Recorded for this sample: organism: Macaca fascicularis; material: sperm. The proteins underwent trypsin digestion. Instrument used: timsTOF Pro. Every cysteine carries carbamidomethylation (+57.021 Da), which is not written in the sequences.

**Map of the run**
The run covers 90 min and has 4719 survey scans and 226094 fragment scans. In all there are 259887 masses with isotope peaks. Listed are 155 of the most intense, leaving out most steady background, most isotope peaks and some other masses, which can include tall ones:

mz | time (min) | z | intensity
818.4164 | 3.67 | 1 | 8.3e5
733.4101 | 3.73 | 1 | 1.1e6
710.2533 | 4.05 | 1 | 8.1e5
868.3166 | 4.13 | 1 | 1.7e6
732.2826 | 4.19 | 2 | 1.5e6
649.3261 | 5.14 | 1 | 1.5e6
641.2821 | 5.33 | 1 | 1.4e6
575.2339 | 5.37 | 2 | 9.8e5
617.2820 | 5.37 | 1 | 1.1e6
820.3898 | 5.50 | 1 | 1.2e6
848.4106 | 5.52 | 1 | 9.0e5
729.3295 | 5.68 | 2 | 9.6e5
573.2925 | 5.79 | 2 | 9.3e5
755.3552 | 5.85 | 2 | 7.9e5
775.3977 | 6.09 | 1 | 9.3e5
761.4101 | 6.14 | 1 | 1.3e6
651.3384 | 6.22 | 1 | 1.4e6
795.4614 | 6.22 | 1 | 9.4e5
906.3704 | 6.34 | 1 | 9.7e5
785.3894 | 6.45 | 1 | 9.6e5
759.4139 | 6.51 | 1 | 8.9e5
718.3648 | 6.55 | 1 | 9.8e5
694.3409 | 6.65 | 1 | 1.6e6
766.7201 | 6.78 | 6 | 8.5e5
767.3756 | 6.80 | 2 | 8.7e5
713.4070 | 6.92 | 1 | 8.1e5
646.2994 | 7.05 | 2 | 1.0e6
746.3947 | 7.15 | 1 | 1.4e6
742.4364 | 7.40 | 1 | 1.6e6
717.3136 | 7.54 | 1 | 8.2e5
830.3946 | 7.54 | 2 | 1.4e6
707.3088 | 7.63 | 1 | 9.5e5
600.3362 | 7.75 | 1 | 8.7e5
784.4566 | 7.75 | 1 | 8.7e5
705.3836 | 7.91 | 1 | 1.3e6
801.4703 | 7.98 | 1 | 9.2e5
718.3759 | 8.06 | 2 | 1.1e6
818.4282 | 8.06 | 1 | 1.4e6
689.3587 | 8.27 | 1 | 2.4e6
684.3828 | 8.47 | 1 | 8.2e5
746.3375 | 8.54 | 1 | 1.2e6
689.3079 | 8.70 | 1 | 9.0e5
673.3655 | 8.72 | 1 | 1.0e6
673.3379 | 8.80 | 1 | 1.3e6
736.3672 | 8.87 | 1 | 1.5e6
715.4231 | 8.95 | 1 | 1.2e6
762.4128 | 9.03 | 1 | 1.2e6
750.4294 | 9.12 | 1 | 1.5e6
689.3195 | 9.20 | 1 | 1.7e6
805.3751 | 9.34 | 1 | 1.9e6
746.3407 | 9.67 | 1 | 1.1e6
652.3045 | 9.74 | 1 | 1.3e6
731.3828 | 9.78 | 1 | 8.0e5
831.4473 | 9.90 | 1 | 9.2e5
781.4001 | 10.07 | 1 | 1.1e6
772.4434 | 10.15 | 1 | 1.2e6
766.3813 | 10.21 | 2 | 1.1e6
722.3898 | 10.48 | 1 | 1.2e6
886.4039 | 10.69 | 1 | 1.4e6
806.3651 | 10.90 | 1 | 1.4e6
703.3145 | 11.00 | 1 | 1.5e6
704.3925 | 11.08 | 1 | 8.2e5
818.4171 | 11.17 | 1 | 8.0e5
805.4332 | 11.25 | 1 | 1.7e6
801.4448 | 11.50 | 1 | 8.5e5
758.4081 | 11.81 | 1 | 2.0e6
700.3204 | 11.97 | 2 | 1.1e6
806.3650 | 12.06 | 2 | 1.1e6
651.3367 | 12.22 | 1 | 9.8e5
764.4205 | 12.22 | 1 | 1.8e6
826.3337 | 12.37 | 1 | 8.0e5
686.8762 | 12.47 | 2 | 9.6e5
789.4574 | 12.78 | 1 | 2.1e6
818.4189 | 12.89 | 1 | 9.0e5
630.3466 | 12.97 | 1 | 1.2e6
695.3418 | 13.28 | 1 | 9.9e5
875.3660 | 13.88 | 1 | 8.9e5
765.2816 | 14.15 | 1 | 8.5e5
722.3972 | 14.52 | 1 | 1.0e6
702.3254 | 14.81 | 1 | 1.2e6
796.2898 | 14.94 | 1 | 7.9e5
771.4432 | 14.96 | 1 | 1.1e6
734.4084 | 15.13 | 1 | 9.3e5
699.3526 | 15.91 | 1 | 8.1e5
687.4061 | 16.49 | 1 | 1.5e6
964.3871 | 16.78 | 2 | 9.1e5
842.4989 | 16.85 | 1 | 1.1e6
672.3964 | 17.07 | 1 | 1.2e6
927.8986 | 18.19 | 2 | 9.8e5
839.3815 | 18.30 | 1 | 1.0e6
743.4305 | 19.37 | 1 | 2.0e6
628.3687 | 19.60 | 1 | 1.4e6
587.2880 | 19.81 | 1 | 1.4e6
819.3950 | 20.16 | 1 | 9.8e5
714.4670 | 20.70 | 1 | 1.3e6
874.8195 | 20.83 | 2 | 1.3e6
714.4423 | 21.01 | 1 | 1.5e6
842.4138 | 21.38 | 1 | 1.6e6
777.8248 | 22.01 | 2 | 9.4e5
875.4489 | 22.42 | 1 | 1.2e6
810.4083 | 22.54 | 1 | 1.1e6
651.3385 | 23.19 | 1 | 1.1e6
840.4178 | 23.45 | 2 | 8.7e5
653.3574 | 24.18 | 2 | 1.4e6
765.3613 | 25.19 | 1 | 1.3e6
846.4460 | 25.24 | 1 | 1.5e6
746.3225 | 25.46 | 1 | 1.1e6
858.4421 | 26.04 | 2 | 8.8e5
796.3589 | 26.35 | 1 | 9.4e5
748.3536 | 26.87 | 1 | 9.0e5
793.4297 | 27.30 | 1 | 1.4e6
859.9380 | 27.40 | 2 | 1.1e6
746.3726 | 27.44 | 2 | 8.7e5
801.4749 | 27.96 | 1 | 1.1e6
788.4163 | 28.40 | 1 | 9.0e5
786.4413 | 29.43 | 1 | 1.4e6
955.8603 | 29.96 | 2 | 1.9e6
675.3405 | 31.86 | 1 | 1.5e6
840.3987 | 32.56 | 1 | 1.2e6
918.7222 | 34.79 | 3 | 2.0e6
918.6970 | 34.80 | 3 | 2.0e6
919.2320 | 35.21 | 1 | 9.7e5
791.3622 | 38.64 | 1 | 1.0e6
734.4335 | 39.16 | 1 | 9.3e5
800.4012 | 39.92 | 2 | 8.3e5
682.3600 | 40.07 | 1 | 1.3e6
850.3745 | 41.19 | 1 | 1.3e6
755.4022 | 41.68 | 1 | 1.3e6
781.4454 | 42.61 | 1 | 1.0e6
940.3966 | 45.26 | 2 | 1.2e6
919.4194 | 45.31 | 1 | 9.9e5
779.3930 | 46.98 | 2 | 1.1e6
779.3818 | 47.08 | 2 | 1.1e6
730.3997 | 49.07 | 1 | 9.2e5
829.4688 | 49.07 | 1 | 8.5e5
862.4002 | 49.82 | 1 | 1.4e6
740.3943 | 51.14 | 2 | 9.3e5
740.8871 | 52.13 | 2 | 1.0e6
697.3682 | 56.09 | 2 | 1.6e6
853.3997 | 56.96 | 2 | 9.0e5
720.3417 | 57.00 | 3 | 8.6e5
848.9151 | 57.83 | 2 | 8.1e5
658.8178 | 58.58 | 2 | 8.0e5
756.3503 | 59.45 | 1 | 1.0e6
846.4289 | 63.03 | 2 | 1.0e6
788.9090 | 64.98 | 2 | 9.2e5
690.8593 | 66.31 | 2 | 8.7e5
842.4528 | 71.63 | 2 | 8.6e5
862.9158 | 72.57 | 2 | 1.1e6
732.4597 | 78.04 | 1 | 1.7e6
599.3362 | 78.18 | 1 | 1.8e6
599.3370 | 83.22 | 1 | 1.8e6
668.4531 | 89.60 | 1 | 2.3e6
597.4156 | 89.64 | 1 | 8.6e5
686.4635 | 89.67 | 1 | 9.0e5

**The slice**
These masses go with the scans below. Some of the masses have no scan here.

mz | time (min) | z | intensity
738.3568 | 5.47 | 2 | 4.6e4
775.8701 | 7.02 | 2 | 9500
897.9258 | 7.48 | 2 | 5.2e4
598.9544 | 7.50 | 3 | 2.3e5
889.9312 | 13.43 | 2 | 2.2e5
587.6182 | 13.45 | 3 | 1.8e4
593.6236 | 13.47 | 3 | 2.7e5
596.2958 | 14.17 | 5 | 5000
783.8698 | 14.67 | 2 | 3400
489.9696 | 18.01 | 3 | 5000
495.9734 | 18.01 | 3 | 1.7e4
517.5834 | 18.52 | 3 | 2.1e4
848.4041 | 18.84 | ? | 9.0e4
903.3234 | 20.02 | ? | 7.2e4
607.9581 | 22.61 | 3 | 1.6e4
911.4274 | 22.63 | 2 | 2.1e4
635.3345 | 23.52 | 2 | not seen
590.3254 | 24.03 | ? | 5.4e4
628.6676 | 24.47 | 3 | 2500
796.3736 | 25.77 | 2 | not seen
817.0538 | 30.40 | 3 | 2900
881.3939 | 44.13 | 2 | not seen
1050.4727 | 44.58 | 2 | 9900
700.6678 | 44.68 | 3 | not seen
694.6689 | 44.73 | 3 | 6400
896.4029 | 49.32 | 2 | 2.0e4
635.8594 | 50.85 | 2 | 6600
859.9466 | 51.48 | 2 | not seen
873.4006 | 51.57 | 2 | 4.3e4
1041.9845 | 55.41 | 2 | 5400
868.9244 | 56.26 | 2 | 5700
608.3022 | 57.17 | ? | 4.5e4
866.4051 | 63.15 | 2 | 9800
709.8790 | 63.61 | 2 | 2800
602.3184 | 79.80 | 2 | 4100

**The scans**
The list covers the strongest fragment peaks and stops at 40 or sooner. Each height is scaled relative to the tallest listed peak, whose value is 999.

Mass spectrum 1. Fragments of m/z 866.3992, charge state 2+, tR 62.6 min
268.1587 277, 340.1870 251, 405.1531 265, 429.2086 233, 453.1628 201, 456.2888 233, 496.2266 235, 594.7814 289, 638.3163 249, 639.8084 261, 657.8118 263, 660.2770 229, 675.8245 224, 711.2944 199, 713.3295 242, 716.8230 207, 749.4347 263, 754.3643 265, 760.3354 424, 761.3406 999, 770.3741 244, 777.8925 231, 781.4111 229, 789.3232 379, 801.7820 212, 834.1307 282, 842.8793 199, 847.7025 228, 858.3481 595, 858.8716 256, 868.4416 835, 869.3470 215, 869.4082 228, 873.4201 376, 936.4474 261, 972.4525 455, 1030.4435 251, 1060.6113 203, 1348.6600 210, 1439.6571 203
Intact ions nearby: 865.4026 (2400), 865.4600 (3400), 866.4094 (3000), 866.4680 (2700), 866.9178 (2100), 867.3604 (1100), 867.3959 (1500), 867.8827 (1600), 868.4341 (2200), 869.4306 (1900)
Top candidate: LLEMNEELPTHMQF
Match probability: 0.50
Close rivals: other (confidence 0.50)
Peak annotations:
y6 760.3354
y7 +L 873.4201
b8 972.4525
b6-17 713.3295

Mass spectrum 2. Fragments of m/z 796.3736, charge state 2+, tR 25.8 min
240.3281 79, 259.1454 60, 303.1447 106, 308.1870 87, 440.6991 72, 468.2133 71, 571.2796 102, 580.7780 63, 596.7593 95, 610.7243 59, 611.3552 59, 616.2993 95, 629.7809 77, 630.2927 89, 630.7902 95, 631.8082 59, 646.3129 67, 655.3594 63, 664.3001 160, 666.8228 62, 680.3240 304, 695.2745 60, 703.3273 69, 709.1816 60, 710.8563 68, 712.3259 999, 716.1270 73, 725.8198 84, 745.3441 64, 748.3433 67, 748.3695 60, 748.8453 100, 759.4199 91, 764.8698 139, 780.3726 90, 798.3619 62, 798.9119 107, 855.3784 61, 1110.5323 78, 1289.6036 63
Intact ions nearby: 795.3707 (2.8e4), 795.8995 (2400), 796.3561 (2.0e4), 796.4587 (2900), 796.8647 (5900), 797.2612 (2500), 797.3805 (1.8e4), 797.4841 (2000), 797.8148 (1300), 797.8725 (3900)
Top candidate: unknown

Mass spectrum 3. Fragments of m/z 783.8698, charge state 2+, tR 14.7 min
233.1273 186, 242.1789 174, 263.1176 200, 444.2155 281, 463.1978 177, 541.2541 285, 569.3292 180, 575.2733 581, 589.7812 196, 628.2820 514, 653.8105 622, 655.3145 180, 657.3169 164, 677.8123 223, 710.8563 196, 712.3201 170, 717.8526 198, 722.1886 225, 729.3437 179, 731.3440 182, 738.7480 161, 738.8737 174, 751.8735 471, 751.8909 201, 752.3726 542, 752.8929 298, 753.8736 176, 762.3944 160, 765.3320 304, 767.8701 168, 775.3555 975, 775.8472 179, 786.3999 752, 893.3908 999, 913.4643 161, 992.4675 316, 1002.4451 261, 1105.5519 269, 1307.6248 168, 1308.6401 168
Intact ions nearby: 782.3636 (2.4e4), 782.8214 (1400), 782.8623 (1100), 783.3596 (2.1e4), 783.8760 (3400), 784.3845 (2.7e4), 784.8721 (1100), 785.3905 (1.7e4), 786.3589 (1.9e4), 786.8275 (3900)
Top candidate: M[+15.9949]ISNIVQHSPHCK
Match probability: 0.99
Peak annotations:
y4 541.2541
y5 +S 628.2820
y6 +H 765.3320
y7 +Q 893.3908
y8 +V 992.4675
y9 +I 1105.5519
y11^2 +SN 653.8105
b5 575.2733
b6-17 657.3169
a2 233.1273
prec-64^2 751.8735
prec-17^2 775.3555
prec-64^2 isotope 752.3726

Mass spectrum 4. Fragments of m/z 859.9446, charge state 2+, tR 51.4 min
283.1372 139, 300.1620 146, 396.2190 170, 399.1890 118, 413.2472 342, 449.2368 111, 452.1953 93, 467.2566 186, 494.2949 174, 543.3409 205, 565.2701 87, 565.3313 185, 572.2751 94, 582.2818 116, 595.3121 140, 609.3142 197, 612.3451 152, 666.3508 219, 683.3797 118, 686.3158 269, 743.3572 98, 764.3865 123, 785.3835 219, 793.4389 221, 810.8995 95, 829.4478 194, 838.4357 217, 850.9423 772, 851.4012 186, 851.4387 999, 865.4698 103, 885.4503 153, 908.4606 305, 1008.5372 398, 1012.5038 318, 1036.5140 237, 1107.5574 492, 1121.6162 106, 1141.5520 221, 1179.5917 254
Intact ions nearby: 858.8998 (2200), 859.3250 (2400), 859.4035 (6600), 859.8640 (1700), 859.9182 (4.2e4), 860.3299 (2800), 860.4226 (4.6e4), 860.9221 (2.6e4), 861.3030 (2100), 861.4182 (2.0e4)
Top candidate: QK[+43.0058]LAQAQDALDALYK
Match probability: 0.90
Peak annotations:
y4 494.2949
y5 +D 609.3142
y7 +AL 793.4389
y8 +D 908.4606
y9 +Q 1036.5140
y10 +A 1107.5574
b2 +QK[+43.0058] 300.1620
b3 +L 413.2472
b5 +AQ 612.3451
b6 +A 683.3797
b2-17 283.1372
b3-17 396.2190
b4-17 467.2566
b5-17 595.3121
b6-17 666.3508
prec-18^2 850.9423
prec-17^2 851.4387

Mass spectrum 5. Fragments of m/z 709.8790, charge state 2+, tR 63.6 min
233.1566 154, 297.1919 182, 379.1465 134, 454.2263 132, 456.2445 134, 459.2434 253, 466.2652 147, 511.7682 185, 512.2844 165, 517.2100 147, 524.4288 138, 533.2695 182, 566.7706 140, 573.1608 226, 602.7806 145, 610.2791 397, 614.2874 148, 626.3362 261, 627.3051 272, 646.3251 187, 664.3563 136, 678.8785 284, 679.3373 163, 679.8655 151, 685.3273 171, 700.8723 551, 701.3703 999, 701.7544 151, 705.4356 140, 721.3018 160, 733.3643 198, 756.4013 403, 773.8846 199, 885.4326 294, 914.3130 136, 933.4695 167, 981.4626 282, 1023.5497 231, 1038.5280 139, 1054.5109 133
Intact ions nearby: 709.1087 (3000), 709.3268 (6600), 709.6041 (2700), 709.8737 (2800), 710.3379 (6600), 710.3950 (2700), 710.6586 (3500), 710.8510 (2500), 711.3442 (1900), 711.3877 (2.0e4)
Top candidate: EPLGPGLKPPEER
Match probability: 0.40
Close rivals: other (confidence 0.60)
Peak annotations:
y5 627.3051
b7 664.3563
y5-17 610.2791
b6-18 533.2695
prec-18^2 700.8723
prec-17^2 701.3703

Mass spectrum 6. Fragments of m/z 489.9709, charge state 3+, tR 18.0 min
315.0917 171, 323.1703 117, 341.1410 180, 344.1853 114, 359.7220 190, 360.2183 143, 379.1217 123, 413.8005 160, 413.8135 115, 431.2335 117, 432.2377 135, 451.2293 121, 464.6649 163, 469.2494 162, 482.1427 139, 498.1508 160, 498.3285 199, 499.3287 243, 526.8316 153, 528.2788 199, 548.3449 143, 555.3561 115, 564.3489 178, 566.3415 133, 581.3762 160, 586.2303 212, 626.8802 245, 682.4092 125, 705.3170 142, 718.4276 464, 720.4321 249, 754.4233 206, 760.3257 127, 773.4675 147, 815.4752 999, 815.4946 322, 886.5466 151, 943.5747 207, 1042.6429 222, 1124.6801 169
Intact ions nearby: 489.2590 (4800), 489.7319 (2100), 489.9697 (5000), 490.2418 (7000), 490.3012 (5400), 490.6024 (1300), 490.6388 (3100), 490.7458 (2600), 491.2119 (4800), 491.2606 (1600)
Top candidate: VVQVVKPHT[-18.0106]PLIR
Match probability: 0.40
Close rivals: other (confidence 0.60)
Peak annotations:
y5 581.3762
y6 +H 718.4276
y6^2 359.7220
y7 +P 815.4946
y8 +K 943.5747
y9 +V 1042.6429
y5-17 564.3489
y10-17 1124.6801
y11-17^2 626.8802

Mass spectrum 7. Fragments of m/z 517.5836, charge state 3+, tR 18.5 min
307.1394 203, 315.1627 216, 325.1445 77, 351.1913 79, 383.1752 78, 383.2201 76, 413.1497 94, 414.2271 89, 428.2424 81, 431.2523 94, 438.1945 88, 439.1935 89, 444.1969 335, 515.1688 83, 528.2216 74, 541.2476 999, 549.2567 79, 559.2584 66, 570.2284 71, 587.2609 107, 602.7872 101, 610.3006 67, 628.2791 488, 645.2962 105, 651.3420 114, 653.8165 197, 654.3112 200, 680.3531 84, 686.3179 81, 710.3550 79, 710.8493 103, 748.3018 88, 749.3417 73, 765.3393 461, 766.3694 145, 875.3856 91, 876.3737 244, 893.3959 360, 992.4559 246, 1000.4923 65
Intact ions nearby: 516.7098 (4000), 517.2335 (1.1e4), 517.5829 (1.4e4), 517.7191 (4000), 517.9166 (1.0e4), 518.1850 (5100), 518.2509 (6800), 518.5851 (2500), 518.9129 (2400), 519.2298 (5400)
Against scan 3, the neutral mass is about 16.00 Da lighter. Shared peaks include scan 3's y4, y5, y6, y7, y8 and y11^2.
Top candidate: MISNIVQHSPHCK
Match probability: 0.99
Peak annotations:
y2 +CK 307.1394
y3 +H 444.1969
y4 +P 541.2476
y5 +S 628.2791
y6 +H 765.3393
y6^2 383.1752
y7 +Q 893.3959
y8 +V 992.4559
y10^2 +NI 610.3006
y11^2 +S 653.8165
y12^2 +I 710.3550
y6-17 748.3018
y7-18 875.3856
y7-17 876.3737
y7-18^2 438.1945
y11-17^2 645.2962
internal-ISN 315.1627

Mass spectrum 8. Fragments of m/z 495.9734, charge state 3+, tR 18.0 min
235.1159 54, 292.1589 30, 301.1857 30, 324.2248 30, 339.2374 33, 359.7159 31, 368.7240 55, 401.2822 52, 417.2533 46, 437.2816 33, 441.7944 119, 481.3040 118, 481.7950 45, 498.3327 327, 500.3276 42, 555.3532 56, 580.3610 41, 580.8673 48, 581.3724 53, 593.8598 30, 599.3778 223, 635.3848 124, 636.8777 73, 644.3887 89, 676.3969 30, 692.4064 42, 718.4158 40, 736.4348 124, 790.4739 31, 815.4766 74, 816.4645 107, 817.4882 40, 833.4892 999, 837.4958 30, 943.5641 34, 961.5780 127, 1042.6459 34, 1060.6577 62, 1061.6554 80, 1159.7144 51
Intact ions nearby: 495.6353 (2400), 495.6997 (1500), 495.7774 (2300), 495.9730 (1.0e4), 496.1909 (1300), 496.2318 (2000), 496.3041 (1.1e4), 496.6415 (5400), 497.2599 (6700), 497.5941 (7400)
Top candidate: VVQVVKPHTPLIR
Match probability: 0.99
Peak annotations:
y3 +LIR 401.2822
y4 +P 498.3327
y5 +T 599.3778
y6 +H 736.4348
y6^2 368.7240
y7 +P 833.4892
y7^2 417.2533
y8 +K 961.5780
y9 +V 1060.6577
y10 +V 1159.7144
y10^2 580.3610
y11^2 +Q 644.3887
y4-17 481.3040
y5-18 581.3724
y6-18^2 359.7159
y7-18 815.4766
y7-17 816.4645
y8-18 943.5641
y9-18 1042.6459
y11-18^2 635.3848
internal-PH 235.1159
internal-PLI 324.2248
y10^2 isotope 580.8673
y9 isotope 1061.6554

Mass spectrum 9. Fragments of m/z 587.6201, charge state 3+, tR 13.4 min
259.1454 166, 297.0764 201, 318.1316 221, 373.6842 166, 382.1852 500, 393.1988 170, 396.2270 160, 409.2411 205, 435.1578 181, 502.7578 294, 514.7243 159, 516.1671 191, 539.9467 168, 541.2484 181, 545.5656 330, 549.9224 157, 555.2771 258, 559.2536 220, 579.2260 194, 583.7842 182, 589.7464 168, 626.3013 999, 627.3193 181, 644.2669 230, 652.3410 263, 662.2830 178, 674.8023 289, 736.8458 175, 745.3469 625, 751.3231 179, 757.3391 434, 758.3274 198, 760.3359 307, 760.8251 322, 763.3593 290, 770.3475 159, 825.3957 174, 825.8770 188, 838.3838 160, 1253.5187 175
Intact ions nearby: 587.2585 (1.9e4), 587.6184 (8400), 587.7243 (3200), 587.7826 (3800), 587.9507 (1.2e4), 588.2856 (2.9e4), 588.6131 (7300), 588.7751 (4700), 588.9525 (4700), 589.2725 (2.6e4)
Top candidate: PASRSGSGGGGGGFRSPAAK
Match probability: 0.25
Close rivals: other (confidence 0.75)
Peak annotations:
y11^2 502.7578
y19^3 555.2771
b17^2 736.8458
b7-17 626.3013
b18-18^2 763.3593

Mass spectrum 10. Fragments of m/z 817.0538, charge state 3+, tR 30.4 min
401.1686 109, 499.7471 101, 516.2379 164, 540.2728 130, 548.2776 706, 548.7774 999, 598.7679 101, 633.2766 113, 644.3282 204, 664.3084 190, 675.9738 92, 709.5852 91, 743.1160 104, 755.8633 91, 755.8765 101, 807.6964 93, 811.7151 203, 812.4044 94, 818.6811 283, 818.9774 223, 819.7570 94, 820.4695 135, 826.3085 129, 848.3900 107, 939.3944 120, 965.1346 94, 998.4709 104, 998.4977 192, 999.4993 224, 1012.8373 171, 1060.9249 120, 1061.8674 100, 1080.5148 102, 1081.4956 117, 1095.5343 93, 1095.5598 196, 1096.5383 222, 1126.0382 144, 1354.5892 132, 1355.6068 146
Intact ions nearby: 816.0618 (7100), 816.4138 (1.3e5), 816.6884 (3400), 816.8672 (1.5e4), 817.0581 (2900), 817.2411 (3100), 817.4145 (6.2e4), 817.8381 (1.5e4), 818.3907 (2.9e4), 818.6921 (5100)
Top candidate: SNQACQHLSGLSAPPWAKPEDR
Match probability: 0.90
Peak annotations:
y4 516.2379
y5 +K 644.3282
y8 +PWA 998.4977
y8^2 499.7471
y9 +P 1095.5598
y9^2 548.2776
y14^2 755.8765
y15^2 +L 812.4044
b4 401.1686
b7 +CQH 826.3085
b8 +L 939.3944
b11^2 +SGL 598.7679
b13 +SA 1354.5892
b20^2 1080.5148
b12-18^2 633.2766
y8 isotope 999.4993

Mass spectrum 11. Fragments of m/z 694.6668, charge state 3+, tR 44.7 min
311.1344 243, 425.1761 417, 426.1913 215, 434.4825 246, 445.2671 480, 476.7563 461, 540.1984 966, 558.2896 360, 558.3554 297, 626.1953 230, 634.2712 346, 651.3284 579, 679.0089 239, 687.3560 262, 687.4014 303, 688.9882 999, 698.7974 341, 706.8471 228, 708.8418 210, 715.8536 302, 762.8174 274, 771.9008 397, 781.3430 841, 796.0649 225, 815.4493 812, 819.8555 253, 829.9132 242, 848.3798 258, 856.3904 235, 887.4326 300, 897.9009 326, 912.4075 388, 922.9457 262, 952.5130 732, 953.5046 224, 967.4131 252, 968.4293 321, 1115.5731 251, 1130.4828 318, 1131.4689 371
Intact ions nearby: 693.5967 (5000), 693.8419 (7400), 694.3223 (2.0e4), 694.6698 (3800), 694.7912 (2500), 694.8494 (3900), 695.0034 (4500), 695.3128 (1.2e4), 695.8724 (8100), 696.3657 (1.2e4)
Top candidate: QQADD[-18.0106]LQWYHQELGQLK
Match probability: 0.50
Close rivals: QQAD[-18.0106]DLQWYHQELGQLK (confidence 0.40)
Positional isomers that this scan does not fully resolve.
Peak annotations (first sequence):
y4 445.2671
y5 +L 558.3554
y6 +E 687.4014
y7 +Q 815.4493
y8 +H 952.5130
y8^2 476.7563
y9 +Y 1115.5731
y9^2 558.2896
y10^2 +W 651.3284
y12^2 +LQ 771.9008
b5 540.1984
b7 +LQ 781.3430
b8 +W 967.4131
b9 +Y 1130.4828
b10^2 +H 634.2712
b12^2 +QE 762.8174
b16^2 968.4293
y11-17^2 706.8471
b3-17 311.1344
b4-18 425.1761
prec-17^3 688.9882

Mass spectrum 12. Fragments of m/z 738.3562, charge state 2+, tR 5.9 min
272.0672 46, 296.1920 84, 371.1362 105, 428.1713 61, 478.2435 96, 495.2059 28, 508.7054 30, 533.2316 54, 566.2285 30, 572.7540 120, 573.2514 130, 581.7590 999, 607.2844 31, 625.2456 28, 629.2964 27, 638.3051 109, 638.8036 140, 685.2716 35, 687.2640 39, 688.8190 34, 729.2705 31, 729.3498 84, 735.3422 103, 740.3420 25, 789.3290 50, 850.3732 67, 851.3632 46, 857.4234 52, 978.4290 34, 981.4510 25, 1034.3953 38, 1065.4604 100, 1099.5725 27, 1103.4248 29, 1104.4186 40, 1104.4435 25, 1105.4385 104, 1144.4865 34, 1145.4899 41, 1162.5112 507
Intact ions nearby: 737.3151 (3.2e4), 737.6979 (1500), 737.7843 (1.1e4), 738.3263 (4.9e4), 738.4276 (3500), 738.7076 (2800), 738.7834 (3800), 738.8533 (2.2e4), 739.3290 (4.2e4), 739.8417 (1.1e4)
Top candidate: VTIPSQDQEHGHK
Match probability: 0.99
Peak annotations:
y4 478.2435
y5 +E 607.2844
y6 +Q 735.3422
y7 +D 850.3732
y8 +Q 978.4290
y9 +S 1065.4604
y9^2 533.2316
y10 +P 1162.5112
y10^2 581.7590
y11^2 +I 638.3051
y12^2 +T 688.8190
y10-18 1144.4865
y10-17 1145.4899
y10-18^2 572.7540
y10-17^2 573.2514
y11-18^2 629.2964
b3-18 296.1920
b9-17 981.4510
prec-18^2 729.3498
internal-PSQD 428.1713
internal-PSQDQE 685.2716
y11^2 isotope 638.8036

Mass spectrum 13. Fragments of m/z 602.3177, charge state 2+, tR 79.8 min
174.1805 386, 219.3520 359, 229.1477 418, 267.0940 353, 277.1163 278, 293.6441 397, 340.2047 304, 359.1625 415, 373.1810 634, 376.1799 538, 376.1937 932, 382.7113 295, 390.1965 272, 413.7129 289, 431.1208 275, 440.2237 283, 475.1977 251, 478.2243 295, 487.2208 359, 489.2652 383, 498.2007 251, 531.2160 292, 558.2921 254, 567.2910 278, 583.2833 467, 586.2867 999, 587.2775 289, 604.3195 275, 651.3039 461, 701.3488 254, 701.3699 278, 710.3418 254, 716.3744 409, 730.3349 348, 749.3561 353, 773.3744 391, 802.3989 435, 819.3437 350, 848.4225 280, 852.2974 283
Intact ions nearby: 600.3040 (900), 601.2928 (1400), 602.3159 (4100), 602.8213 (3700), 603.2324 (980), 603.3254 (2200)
Top candidate: unassigned

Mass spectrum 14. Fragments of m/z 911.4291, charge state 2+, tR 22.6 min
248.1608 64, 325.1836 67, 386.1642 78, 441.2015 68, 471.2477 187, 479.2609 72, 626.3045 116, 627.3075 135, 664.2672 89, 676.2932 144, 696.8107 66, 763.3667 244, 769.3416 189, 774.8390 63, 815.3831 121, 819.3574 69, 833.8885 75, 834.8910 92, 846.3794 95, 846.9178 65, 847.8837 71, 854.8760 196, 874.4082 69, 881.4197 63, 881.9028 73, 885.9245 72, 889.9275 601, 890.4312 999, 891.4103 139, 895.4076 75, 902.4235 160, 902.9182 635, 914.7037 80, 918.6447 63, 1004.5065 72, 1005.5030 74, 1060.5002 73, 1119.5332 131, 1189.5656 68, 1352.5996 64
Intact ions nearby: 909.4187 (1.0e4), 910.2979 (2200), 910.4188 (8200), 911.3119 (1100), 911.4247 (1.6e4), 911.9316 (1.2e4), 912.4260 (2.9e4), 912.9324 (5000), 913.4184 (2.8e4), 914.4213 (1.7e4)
Top candidate: LK[+43.0058]GETMDLQHGSSFTK
Match probability: 0.85
Close rivals: [+43.0058]-LKGETMDLQHGSSFTK (confidence 0.05)
Positional isomers that this scan does not fully resolve.
Peak annotations (first sequence):
y2 +TK 248.1608
y6 626.3045
y7 +H 763.3667
y8 +Q 891.4103
y9 +L 1004.5065
y10 +D 1119.5332
y14^2 769.3416
b4 471.2477
b11^2 627.3075
y8-17 874.4082
y15-17^2 846.3794
b3-17 325.1836
prec-18^2 902.4235
prec-17^2 902.9182
y9 isotope 1005.5030

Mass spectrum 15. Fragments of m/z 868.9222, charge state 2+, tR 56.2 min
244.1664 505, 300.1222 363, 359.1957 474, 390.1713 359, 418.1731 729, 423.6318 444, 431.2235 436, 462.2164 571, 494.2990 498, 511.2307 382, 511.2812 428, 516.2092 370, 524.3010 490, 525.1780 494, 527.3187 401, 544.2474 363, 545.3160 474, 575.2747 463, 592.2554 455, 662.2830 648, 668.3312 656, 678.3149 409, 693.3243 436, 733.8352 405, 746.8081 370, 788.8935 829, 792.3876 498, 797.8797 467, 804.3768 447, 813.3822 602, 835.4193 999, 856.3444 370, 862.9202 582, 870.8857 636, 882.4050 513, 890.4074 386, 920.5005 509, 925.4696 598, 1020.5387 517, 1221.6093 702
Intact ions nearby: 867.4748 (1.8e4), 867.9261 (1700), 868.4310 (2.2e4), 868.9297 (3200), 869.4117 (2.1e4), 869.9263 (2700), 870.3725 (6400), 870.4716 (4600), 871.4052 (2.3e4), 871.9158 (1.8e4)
Top candidate: SGCIVSNLAEFTVDPK
Match probability: 0.90
Peak annotations:
y2 +PK 244.1664
y3 +D 359.1957
y7 835.4193
b4 418.1731
b8-18 813.3822

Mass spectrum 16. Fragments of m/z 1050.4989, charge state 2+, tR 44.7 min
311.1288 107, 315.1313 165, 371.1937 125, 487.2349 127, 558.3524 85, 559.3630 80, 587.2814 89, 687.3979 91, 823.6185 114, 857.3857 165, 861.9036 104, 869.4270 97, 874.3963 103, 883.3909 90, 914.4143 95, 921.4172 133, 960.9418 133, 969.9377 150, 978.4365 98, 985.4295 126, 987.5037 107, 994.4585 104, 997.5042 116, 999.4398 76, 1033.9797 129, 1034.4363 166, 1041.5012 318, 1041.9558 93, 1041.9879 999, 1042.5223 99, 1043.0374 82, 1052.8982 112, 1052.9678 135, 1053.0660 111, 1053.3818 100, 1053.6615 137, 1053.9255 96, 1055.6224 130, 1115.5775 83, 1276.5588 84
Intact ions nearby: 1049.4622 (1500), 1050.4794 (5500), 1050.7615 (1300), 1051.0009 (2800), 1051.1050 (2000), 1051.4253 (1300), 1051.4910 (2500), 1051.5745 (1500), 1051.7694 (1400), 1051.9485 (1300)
Top candidate: QQADDLQWYHQELGQLK
Match probability: 0.60
Close rivals: other (confidence 0.40)
Peak annotations:
y5 558.3524
y6 +E 687.3979
y9 +YHQ 1115.5775
b8 985.4295
prec-18^2 1041.5012
prec-17^2 1041.9879
internal-QAD 315.1313
internal-QEL 371.1937

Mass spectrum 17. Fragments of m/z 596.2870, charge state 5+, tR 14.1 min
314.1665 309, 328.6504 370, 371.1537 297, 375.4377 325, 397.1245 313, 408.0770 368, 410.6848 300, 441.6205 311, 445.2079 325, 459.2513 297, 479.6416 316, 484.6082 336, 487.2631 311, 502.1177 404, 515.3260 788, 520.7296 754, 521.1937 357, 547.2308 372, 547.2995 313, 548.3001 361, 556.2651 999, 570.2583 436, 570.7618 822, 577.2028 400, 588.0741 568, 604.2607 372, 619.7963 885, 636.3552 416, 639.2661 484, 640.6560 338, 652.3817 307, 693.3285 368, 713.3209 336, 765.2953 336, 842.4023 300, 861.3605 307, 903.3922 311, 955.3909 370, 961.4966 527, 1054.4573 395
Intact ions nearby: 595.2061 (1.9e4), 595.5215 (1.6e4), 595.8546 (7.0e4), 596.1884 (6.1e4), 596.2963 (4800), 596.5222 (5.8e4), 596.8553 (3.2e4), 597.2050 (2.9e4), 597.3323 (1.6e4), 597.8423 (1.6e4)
Top candidate: HQHGSHGALDVVIVEHEGDGNHHLVQR
Match probability: 0.60
Close rivals: other (confidence 0.40)
Peak annotations:
y4 515.3260
y5 +H 652.3817
b5 547.2308
b7^2 +HG 371.1537
b10^2 +ALD 520.7296
b11^2 +V 570.2583
b12^2 +V 619.7963

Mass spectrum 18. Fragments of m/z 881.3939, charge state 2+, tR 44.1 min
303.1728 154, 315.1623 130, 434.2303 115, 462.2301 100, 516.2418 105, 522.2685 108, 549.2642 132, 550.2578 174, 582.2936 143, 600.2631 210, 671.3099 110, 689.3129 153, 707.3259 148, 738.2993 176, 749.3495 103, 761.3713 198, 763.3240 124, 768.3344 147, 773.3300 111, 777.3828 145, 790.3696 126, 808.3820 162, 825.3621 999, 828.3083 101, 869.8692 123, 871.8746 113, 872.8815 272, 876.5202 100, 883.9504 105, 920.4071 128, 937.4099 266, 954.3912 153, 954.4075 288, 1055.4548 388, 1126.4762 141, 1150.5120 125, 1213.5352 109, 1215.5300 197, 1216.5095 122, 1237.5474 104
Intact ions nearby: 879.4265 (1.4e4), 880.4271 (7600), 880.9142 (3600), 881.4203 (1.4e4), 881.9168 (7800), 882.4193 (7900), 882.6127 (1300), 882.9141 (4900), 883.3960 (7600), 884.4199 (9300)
Top candidate: SLNFSSATEPM[+15.9949]MFQR
Match probability: 0.55
Close rivals: SLNFSSATEPMM[+15.9949]FQR (confidence 0.40)
Positional isomers that this scan does not fully resolve.
Peak annotations (first sequence):
y2 +QR 303.1728
y6 825.3621
y7 +E 954.4075
y8 +T 1055.4548
y9 +A 1126.4762
y10 +S 1213.5352
b3 +SLN 315.1623
b4 +F 462.2301
b5 +S 549.2642
b7 +SA 707.3259
b8 +T 808.3820
b9 +E 937.4099
y6-64 761.3713
b7-18 689.3129
b8-18 790.3696
b9-17 920.4071
prec-17^2 872.8815

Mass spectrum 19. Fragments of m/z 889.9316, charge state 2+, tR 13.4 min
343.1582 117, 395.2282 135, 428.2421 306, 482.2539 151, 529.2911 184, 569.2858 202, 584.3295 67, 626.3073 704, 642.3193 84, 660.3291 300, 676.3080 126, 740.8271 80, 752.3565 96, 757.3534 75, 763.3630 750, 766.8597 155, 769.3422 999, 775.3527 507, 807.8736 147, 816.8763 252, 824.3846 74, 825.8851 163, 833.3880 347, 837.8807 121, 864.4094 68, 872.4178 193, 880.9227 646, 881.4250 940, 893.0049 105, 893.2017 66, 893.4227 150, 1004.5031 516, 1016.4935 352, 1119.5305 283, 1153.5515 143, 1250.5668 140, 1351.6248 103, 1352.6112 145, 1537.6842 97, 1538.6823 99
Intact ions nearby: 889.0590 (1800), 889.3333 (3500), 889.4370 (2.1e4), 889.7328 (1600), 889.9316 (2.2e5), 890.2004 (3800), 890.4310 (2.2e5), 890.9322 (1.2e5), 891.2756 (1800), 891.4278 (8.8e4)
Relative to scan 14, this peptide measures about 42.99 Da lighter. Recurring here: scan 14's y6, y7, y9, y10 and y14^2. Moved by the same mass: scan 14's b4 to 428.2421.
Top candidate: LKGETMDLQHGSSFTK
Match probability: 0.99
Peak annotations:
y3 +FTK 395.2282
y4 +S 482.2539
y5 +S 569.2858
y6 +G 626.3073
y7 +H 763.3630
y9 +LQ 1004.5031
y10 +D 1119.5305
y11 +M 1250.5668
y12 +T 1351.6248
y12^2 676.3080
y13^2 +E 740.8271
y14 +G 1537.6842
y14^2 769.3422
y15^2 +K 833.3880
b4 428.2421
b5 +T 529.2911
b6 +M 660.3291
b7 +D 775.3527
b9 +LQ 1016.4935
b10 +H 1153.5515
b15^2 816.8763
y15-18^2 824.3846
b6-18 642.3193
b15-18^2 807.8736
prec-18^2 880.9227
prec-18^2 isotope 881.4250
y14 isotope 1538.6823

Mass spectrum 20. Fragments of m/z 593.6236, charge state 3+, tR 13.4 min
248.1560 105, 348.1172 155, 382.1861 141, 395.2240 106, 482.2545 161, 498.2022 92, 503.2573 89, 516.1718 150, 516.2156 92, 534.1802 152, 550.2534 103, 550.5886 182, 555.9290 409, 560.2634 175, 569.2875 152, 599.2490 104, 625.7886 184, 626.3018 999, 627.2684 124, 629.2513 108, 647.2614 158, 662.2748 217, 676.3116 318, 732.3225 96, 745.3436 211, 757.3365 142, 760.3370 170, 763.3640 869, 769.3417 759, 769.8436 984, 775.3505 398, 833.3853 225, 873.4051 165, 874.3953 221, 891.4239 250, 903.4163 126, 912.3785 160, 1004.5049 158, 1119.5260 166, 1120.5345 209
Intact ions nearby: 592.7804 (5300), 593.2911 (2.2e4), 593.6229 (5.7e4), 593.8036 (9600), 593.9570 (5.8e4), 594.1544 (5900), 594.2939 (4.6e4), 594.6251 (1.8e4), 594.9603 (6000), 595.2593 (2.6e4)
The same neutral mass as scan 19, in a different charge state and at about the same time. The peaks in common include that scan's y5, y6, y7, y9, y10, y12^2, y14^2 and y15^2.
Top candidate: LKGETMDLQHGSSFTK
Match probability: 0.99
Peak annotations:
y2 +TK 248.1560
y3 +F 395.2240
y4 +S 482.2545
y5 +S 569.2875
y6 +G 626.3018
y7 +H 763.3640
y7^2 382.1861
y8 +Q 891.4239
y9 +L 1004.5049
y10 +D 1119.5260
y10^2 560.2634
y11^2 +M 625.7886
y12^2 +T 676.3116
y14^2 +GE 769.3417
y15^2 +K 833.3853
y15^3 555.9290
b7 775.3505
y8-18 873.4051
y8-17 874.3953
y13-17^2 732.3225
y14-18^2 760.3370
internal-TMD 348.1172
y14^2 isotope 769.8436
y10 isotope 1120.5345

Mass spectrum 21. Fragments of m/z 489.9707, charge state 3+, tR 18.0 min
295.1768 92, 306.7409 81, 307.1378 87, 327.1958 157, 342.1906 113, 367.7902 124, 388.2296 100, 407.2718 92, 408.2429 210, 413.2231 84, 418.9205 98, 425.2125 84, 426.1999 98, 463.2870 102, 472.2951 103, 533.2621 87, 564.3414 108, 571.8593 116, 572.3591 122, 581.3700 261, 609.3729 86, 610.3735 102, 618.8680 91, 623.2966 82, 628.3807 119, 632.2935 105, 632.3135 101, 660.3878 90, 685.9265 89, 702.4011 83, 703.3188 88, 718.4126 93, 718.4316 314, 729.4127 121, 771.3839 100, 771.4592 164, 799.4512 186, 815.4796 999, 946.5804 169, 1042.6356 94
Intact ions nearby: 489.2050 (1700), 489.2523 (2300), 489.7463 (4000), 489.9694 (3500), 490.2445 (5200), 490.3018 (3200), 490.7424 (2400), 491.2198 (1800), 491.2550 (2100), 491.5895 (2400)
Top candidate: VVQVVKPHT[-18.0106]PLIR
Match probability: 0.35
Close rivals: other (confidence 0.65)
Peak annotations:
y5 581.3700
y6 +H 718.4316
y7 +P 815.4796
y7^2 408.2429
y8^2 +K 472.2951
y9 +V 1042.6356
b3 +VVQ 327.1958
y5-17 564.3414
y8-18^2 463.2870

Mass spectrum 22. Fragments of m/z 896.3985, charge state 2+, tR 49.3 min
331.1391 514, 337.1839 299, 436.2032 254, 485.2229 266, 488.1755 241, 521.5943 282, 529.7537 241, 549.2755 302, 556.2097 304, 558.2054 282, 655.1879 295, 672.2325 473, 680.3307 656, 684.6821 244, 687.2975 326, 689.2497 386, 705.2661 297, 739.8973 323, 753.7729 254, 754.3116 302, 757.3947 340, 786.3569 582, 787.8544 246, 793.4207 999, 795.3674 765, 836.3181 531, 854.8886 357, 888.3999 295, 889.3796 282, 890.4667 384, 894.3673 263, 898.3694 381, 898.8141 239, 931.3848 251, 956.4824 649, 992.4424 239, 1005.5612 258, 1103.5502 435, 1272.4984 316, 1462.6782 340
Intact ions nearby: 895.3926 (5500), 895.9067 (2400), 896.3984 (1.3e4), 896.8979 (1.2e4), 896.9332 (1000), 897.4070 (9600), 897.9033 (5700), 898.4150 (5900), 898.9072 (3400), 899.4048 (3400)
Top candidate: MAQDQDFYLCPIYK
Match probability: 0.99
Peak annotations:
y5 680.3307
y6 +L 793.4207
y7 +Y 956.4824
y8 +F 1103.5502
y12^2 795.3674
b3 +MAQ 331.1391
b6 +DQD 689.2497
b7 +F 836.3181
b10 +YLC 1272.4984
y12-18^2 786.3569
b5-18 556.2097

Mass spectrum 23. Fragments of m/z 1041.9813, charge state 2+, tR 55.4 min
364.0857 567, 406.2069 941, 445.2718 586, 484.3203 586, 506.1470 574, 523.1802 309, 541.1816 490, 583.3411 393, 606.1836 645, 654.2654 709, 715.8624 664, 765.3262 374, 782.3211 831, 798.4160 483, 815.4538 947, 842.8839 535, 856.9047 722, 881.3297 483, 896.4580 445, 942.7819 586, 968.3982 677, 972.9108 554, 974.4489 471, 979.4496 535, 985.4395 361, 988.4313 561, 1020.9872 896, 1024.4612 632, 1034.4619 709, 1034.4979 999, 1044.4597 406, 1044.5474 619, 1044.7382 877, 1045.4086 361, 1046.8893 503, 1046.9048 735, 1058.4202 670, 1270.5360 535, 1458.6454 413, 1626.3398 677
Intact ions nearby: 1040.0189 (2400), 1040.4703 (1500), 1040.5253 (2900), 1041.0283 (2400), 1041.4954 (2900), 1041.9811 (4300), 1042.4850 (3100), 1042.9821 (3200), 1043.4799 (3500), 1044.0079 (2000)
Top candidate: [-17.0265]-QQADDLQWYHQELGQLK
Match probability: 0.90
Peak annotations:
y4 445.2718
y7 +QEL 815.4538
b5 541.1816
b6 +L 654.2654
b7 +Q 782.3211
b8 +W 968.3982

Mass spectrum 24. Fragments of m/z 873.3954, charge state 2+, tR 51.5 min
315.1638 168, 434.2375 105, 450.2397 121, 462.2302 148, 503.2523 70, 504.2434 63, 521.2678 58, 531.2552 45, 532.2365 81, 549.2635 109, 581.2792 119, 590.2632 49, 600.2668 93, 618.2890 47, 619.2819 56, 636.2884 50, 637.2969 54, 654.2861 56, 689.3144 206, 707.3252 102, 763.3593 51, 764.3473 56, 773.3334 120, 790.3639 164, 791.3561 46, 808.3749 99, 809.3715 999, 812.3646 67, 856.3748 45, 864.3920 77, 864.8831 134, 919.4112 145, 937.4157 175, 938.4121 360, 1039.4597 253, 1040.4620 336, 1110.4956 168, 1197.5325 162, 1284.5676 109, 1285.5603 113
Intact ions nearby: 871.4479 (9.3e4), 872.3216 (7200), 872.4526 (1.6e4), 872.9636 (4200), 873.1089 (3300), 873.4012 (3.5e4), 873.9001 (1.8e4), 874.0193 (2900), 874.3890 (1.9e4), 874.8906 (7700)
Top candidate: SLNFSSATEPMMFQR
Match probability: 0.99
Peak annotations:
y3 +FQR 450.2397
y4 +M 581.2792
y6 +PM 809.3715
y7 +E 938.4121
y8 +T 1039.4597
y9 +A 1110.4956
y10 +S 1197.5325
y11 +S 1284.5676
y13^2 +NF 773.3334
b3 +SLN 315.1638
b4 +F 462.2302
b5 +S 549.2635
b6 +S 636.2884
b7 +A 707.3252
b8 +T 808.3749
b9 +E 937.4157
y10-18^2 590.2632
b5-18 531.2552
b5-17 532.2365
b6-18 618.2890
b7-18 689.3144
b8-18 790.3639
b8-17 791.3561
b9-18 919.4112
a4 434.2375
a5 521.2678
prec-18^2 864.3920
prec-17^2 864.8831
y11 isotope 1285.5603

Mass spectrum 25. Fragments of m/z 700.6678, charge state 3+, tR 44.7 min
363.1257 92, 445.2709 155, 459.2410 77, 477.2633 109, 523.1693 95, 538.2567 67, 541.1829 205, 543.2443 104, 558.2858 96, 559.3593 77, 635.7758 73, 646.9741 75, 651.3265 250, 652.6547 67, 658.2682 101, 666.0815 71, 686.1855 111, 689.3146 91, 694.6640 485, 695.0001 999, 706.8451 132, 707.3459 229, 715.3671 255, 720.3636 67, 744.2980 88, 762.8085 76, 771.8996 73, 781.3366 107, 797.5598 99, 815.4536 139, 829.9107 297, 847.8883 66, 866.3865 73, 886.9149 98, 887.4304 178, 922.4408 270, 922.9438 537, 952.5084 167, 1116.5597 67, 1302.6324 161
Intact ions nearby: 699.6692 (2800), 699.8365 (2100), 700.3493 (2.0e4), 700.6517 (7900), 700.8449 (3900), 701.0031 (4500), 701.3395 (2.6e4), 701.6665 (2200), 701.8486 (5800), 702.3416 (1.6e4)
Top candidate: QQADDLQWYHQELGQLK
Match probability: 0.99
Peak annotations:
y4 445.2709
y7 +QEL 815.4536
y8 +H 952.5084
y9^2 +Y 558.2858
y10^2 +W 651.3265
y12^2 +LQ 771.8996
y14^2 +DD 886.9149
y15^2 +A 922.4408
y11-17^2 706.8451
b5-17 541.1829
b7-18 781.3366
prec-18^3 694.6640
prec-17^3 695.0001
y15^2 isotope 922.9438

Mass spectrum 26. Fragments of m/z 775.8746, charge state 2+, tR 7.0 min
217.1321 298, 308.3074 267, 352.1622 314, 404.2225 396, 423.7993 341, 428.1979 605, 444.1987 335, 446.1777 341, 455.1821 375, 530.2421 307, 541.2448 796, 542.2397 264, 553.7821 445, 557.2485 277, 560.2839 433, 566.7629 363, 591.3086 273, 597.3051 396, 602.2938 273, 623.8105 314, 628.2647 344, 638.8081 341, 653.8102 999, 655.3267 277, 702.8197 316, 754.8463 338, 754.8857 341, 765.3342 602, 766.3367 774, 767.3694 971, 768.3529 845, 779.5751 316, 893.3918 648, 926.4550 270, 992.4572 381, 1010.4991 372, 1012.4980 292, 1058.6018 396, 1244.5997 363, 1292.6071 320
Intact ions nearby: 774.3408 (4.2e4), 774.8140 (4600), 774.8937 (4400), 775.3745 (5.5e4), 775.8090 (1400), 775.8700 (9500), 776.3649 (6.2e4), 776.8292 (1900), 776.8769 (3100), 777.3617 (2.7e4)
The same neutral mass as scan 7, at another charge, but 11 min earlier. Recurring here: scan 7's y3, y4, y6, y7, y8 and y11^2.
Top candidate: MISNIVQHSPHCK
Match probability: 0.99
Peak annotations:
y3 +HCK 444.1987
y4 +P 541.2448
y6 +HS 765.3342
y7 +Q 893.3918
y8 +V 992.4572
y11^2 +SNI 653.8102
b9 1010.4991
b11 +PH 1244.5997
b12^2 +C 702.8197
a2 217.1321

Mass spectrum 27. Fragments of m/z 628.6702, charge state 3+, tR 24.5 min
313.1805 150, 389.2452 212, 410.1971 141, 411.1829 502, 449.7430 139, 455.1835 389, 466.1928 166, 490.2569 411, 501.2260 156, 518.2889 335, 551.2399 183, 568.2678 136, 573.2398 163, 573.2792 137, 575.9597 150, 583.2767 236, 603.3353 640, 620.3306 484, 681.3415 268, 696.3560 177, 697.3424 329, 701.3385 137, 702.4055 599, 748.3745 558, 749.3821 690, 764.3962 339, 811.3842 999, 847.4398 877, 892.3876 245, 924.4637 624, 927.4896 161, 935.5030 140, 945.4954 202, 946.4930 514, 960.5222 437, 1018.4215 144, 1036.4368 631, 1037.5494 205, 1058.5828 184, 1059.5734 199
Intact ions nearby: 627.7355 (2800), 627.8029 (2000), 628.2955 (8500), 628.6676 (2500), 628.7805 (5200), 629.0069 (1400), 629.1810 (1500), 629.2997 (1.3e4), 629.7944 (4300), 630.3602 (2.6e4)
Top candidate: DLKPN[+0.9840]GANILVTEENKK
Match probability: 0.75
Close rivals: DLKPNGAN[+0.9840]ILVTEENKK (confidence 0.15)
Positional isomers that this scan does not fully resolve.
Peak annotations (first sequence):
y3 +NKK 389.2452
y4 +E 518.2889
y6 +TE 748.3745
y7 +V 847.4398
y8 +L 960.5222
y14^2 764.3962
b7 697.3424
b8 +N 811.3842
b9 +I 924.4637
b10 +L 1037.5494
internal-PN[+0.9840]GAN 455.1835
internal-EENK 501.2260
internal-PN[+0.9840]GANI 568.2678

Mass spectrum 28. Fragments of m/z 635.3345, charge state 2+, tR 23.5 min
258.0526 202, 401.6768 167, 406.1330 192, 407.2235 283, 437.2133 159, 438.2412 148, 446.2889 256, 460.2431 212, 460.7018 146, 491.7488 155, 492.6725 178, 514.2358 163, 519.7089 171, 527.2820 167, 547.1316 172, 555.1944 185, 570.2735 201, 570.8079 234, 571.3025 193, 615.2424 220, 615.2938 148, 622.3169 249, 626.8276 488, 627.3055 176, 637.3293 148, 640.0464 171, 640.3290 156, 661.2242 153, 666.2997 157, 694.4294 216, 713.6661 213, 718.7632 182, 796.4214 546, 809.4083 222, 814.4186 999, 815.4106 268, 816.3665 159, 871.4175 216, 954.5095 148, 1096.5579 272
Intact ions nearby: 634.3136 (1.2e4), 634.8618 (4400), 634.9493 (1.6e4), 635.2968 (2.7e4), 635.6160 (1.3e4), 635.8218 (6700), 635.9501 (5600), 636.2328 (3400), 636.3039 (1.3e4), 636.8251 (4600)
Top candidate: EAVRPSVGPMAR
Match probability: 0.55
Close rivals: other (confidence 0.45)
Peak annotations:
y8 814.4186
y11^2 +AVR 570.8079
b6 640.3290
b8 +VG 796.4214
y5-17 514.2358
b4-18 438.2412
prec-17^2 626.8276

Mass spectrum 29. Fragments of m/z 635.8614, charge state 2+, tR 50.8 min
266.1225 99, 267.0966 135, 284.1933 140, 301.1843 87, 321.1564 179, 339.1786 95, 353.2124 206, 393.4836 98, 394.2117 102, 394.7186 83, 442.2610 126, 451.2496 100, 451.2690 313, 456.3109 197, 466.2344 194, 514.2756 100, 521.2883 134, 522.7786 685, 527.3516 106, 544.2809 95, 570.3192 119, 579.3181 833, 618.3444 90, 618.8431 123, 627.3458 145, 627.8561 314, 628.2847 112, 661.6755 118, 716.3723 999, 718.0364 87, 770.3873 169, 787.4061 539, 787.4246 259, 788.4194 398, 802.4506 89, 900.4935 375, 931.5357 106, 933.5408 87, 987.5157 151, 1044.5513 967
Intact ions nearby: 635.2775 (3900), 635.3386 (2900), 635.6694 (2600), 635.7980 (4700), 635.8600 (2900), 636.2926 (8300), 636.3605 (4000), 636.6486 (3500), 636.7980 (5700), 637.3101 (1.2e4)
Top candidate: LLGSLAHQIYR
Match probability: 0.99
Peak annotations:
y3 +IYR 451.2690
y4 +Q 579.3181
y5 +H 716.3723
y6 +A 787.4246
y6^2 394.2117
y7 +L 900.4935
y8 +S 987.5157
y9 +G 1044.5513
y9^2 522.7786
b3 +LLG 284.1933
b9 933.5408
y2-17 321.1564
y6-17 770.3873
y10-18^2 570.3192
b4-18 353.2124
b8-18 802.4506
prec-17^2 627.3458
internal-HQ 266.1225

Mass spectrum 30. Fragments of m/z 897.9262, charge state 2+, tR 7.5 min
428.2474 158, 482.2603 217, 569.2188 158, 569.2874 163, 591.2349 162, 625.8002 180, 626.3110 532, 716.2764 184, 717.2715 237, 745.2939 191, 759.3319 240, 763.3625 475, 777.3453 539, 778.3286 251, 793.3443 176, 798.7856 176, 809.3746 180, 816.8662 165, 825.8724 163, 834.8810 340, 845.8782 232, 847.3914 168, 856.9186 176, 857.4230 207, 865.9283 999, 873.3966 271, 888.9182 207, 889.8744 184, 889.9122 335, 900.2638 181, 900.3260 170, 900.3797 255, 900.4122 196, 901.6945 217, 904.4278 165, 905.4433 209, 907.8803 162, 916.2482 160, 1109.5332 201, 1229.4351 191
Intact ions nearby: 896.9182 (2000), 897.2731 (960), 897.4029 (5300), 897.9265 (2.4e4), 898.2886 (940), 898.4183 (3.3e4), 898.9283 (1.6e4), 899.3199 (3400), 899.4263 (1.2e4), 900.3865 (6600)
Against scan 20, this peptide measures about 15.99 Da heavier. Recurring here: that scan's y4, y5, y6 and y7. Shifted by that mass, divided by the ion's charge: scan 20's y14^2 to 777.3453.
Top candidate: LKGETM[+15.9949]DLQHGSSFTK
Match probability: 0.90
Peak annotations:
y4 482.2603
y5 +S 569.2874
y6 +G 626.3110
y7 +H 763.3625
y14^2 777.3453
b4 428.2474
b8 904.4278
prec-64^2 865.9283
prec-18^2 888.9182

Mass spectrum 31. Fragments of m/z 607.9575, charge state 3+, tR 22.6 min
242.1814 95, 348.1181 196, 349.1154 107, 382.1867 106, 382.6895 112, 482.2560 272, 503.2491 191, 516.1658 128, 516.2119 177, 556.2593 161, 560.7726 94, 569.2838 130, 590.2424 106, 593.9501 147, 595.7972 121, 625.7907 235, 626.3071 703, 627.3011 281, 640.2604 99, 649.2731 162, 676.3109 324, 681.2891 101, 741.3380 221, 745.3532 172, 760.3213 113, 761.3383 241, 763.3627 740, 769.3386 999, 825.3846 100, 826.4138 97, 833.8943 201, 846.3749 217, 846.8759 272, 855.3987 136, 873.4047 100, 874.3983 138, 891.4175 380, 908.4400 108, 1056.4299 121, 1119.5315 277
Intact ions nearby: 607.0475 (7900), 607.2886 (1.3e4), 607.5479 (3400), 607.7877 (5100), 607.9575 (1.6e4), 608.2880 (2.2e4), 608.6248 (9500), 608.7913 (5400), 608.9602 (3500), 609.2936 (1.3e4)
Same neutral mass as scan 14, in a different charge state and at about the same time. The peaks in common include scan 14's b11^2, y6, y7, y8, y10 and y14^2.
Top candidate: LK[+43.0058]GETMDLQHGSSFTK
Match probability: 0.85
Close rivals: [+43.0058]-LKGETMDLQHGSSFTK (confidence 0.05)
Positional isomers that this scan does not fully resolve.
Peak annotations (first sequence):
y4 482.2560
y5 +S 569.2838
y6 +G 626.3071
y7 +H 763.3627
y7^2 382.1867
y8 +Q 891.4175
y10 +DL 1119.5315
y11^2 +M 625.7907
y12^2 +T 676.3109
y14^2 +GE 769.3386
b11^2 627.3011
y7-18 745.3532
y8-18 873.4047
y8-17 874.3983
y15-17^2 846.3749
internal-TMD 348.1181
y15-17^2 isotope 846.8759

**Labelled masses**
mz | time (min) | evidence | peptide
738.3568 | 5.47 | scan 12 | VTIPSQDQEHGHK
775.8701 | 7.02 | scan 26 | MISNIVQHSPHCK
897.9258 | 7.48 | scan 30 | LKGETM[+15.9949]DLQHGSSFTK
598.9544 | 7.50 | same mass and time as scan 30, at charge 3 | LKGETM[+15.9949]DLQHGSSFTK
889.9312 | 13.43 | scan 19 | LKGETMDLQHGSSFTK
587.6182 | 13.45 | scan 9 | PASRSGSGGGGGGFRSPAAK (only a guess)
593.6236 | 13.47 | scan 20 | LKGETMDLQHGSSFTK
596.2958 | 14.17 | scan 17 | HQHGSHGALDVVIVEHEGDGNHHLVQR (uncertain)
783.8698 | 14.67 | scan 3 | M[+15.9949]ISNIVQHSPHCK
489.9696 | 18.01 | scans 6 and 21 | VVQVVKPHT[-18.0106]PLIR (only a guess)
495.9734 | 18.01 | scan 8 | VVQVVKPHTPLIR
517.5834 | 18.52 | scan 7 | MISNIVQHSPHCK
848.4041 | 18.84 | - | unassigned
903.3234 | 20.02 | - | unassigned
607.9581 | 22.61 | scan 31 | LK[+43.0058]GETMDLQHGSSFTK (site uncertain)
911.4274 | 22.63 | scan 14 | LK[+43.0058]GETMDLQHGSSFTK (site uncertain)
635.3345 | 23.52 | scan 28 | EAVRPSVGPMAR (uncertain)
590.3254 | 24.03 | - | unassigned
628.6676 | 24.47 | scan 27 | DLKPN[+0.9840]GANILVTEENKK (site uncertain)
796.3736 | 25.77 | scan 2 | unassigned
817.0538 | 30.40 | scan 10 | SNQACQHLSGLSAPPWAKPEDR
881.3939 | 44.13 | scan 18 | SLNFSSATEPM[+15.9949]MFQR (site uncertain)
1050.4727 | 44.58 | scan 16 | QQADDLQWYHQELGQLK (uncertain)
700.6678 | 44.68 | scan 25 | QQADDLQWYHQELGQLK
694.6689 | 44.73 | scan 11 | QQADD[-18.0106]LQWYHQELGQLK (site uncertain)
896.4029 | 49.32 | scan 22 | MAQDQDFYLCPIYK
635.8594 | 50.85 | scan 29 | LLGSLAHQIYR
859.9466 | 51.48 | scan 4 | QK[+43.0058]LAQAQDALDALYK
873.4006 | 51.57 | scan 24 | SLNFSSATEPMMFQR
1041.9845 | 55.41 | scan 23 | [-17.0265]-QQADDLQWYHQELGQLK
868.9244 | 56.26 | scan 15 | SGCIVSNLAEFTVDPK
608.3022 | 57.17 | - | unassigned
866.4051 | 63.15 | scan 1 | LLEMNEELPTHMQF (uncertain)
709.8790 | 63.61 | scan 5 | EPLGPGLKPPEER (only a guess)
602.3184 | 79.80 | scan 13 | unassigned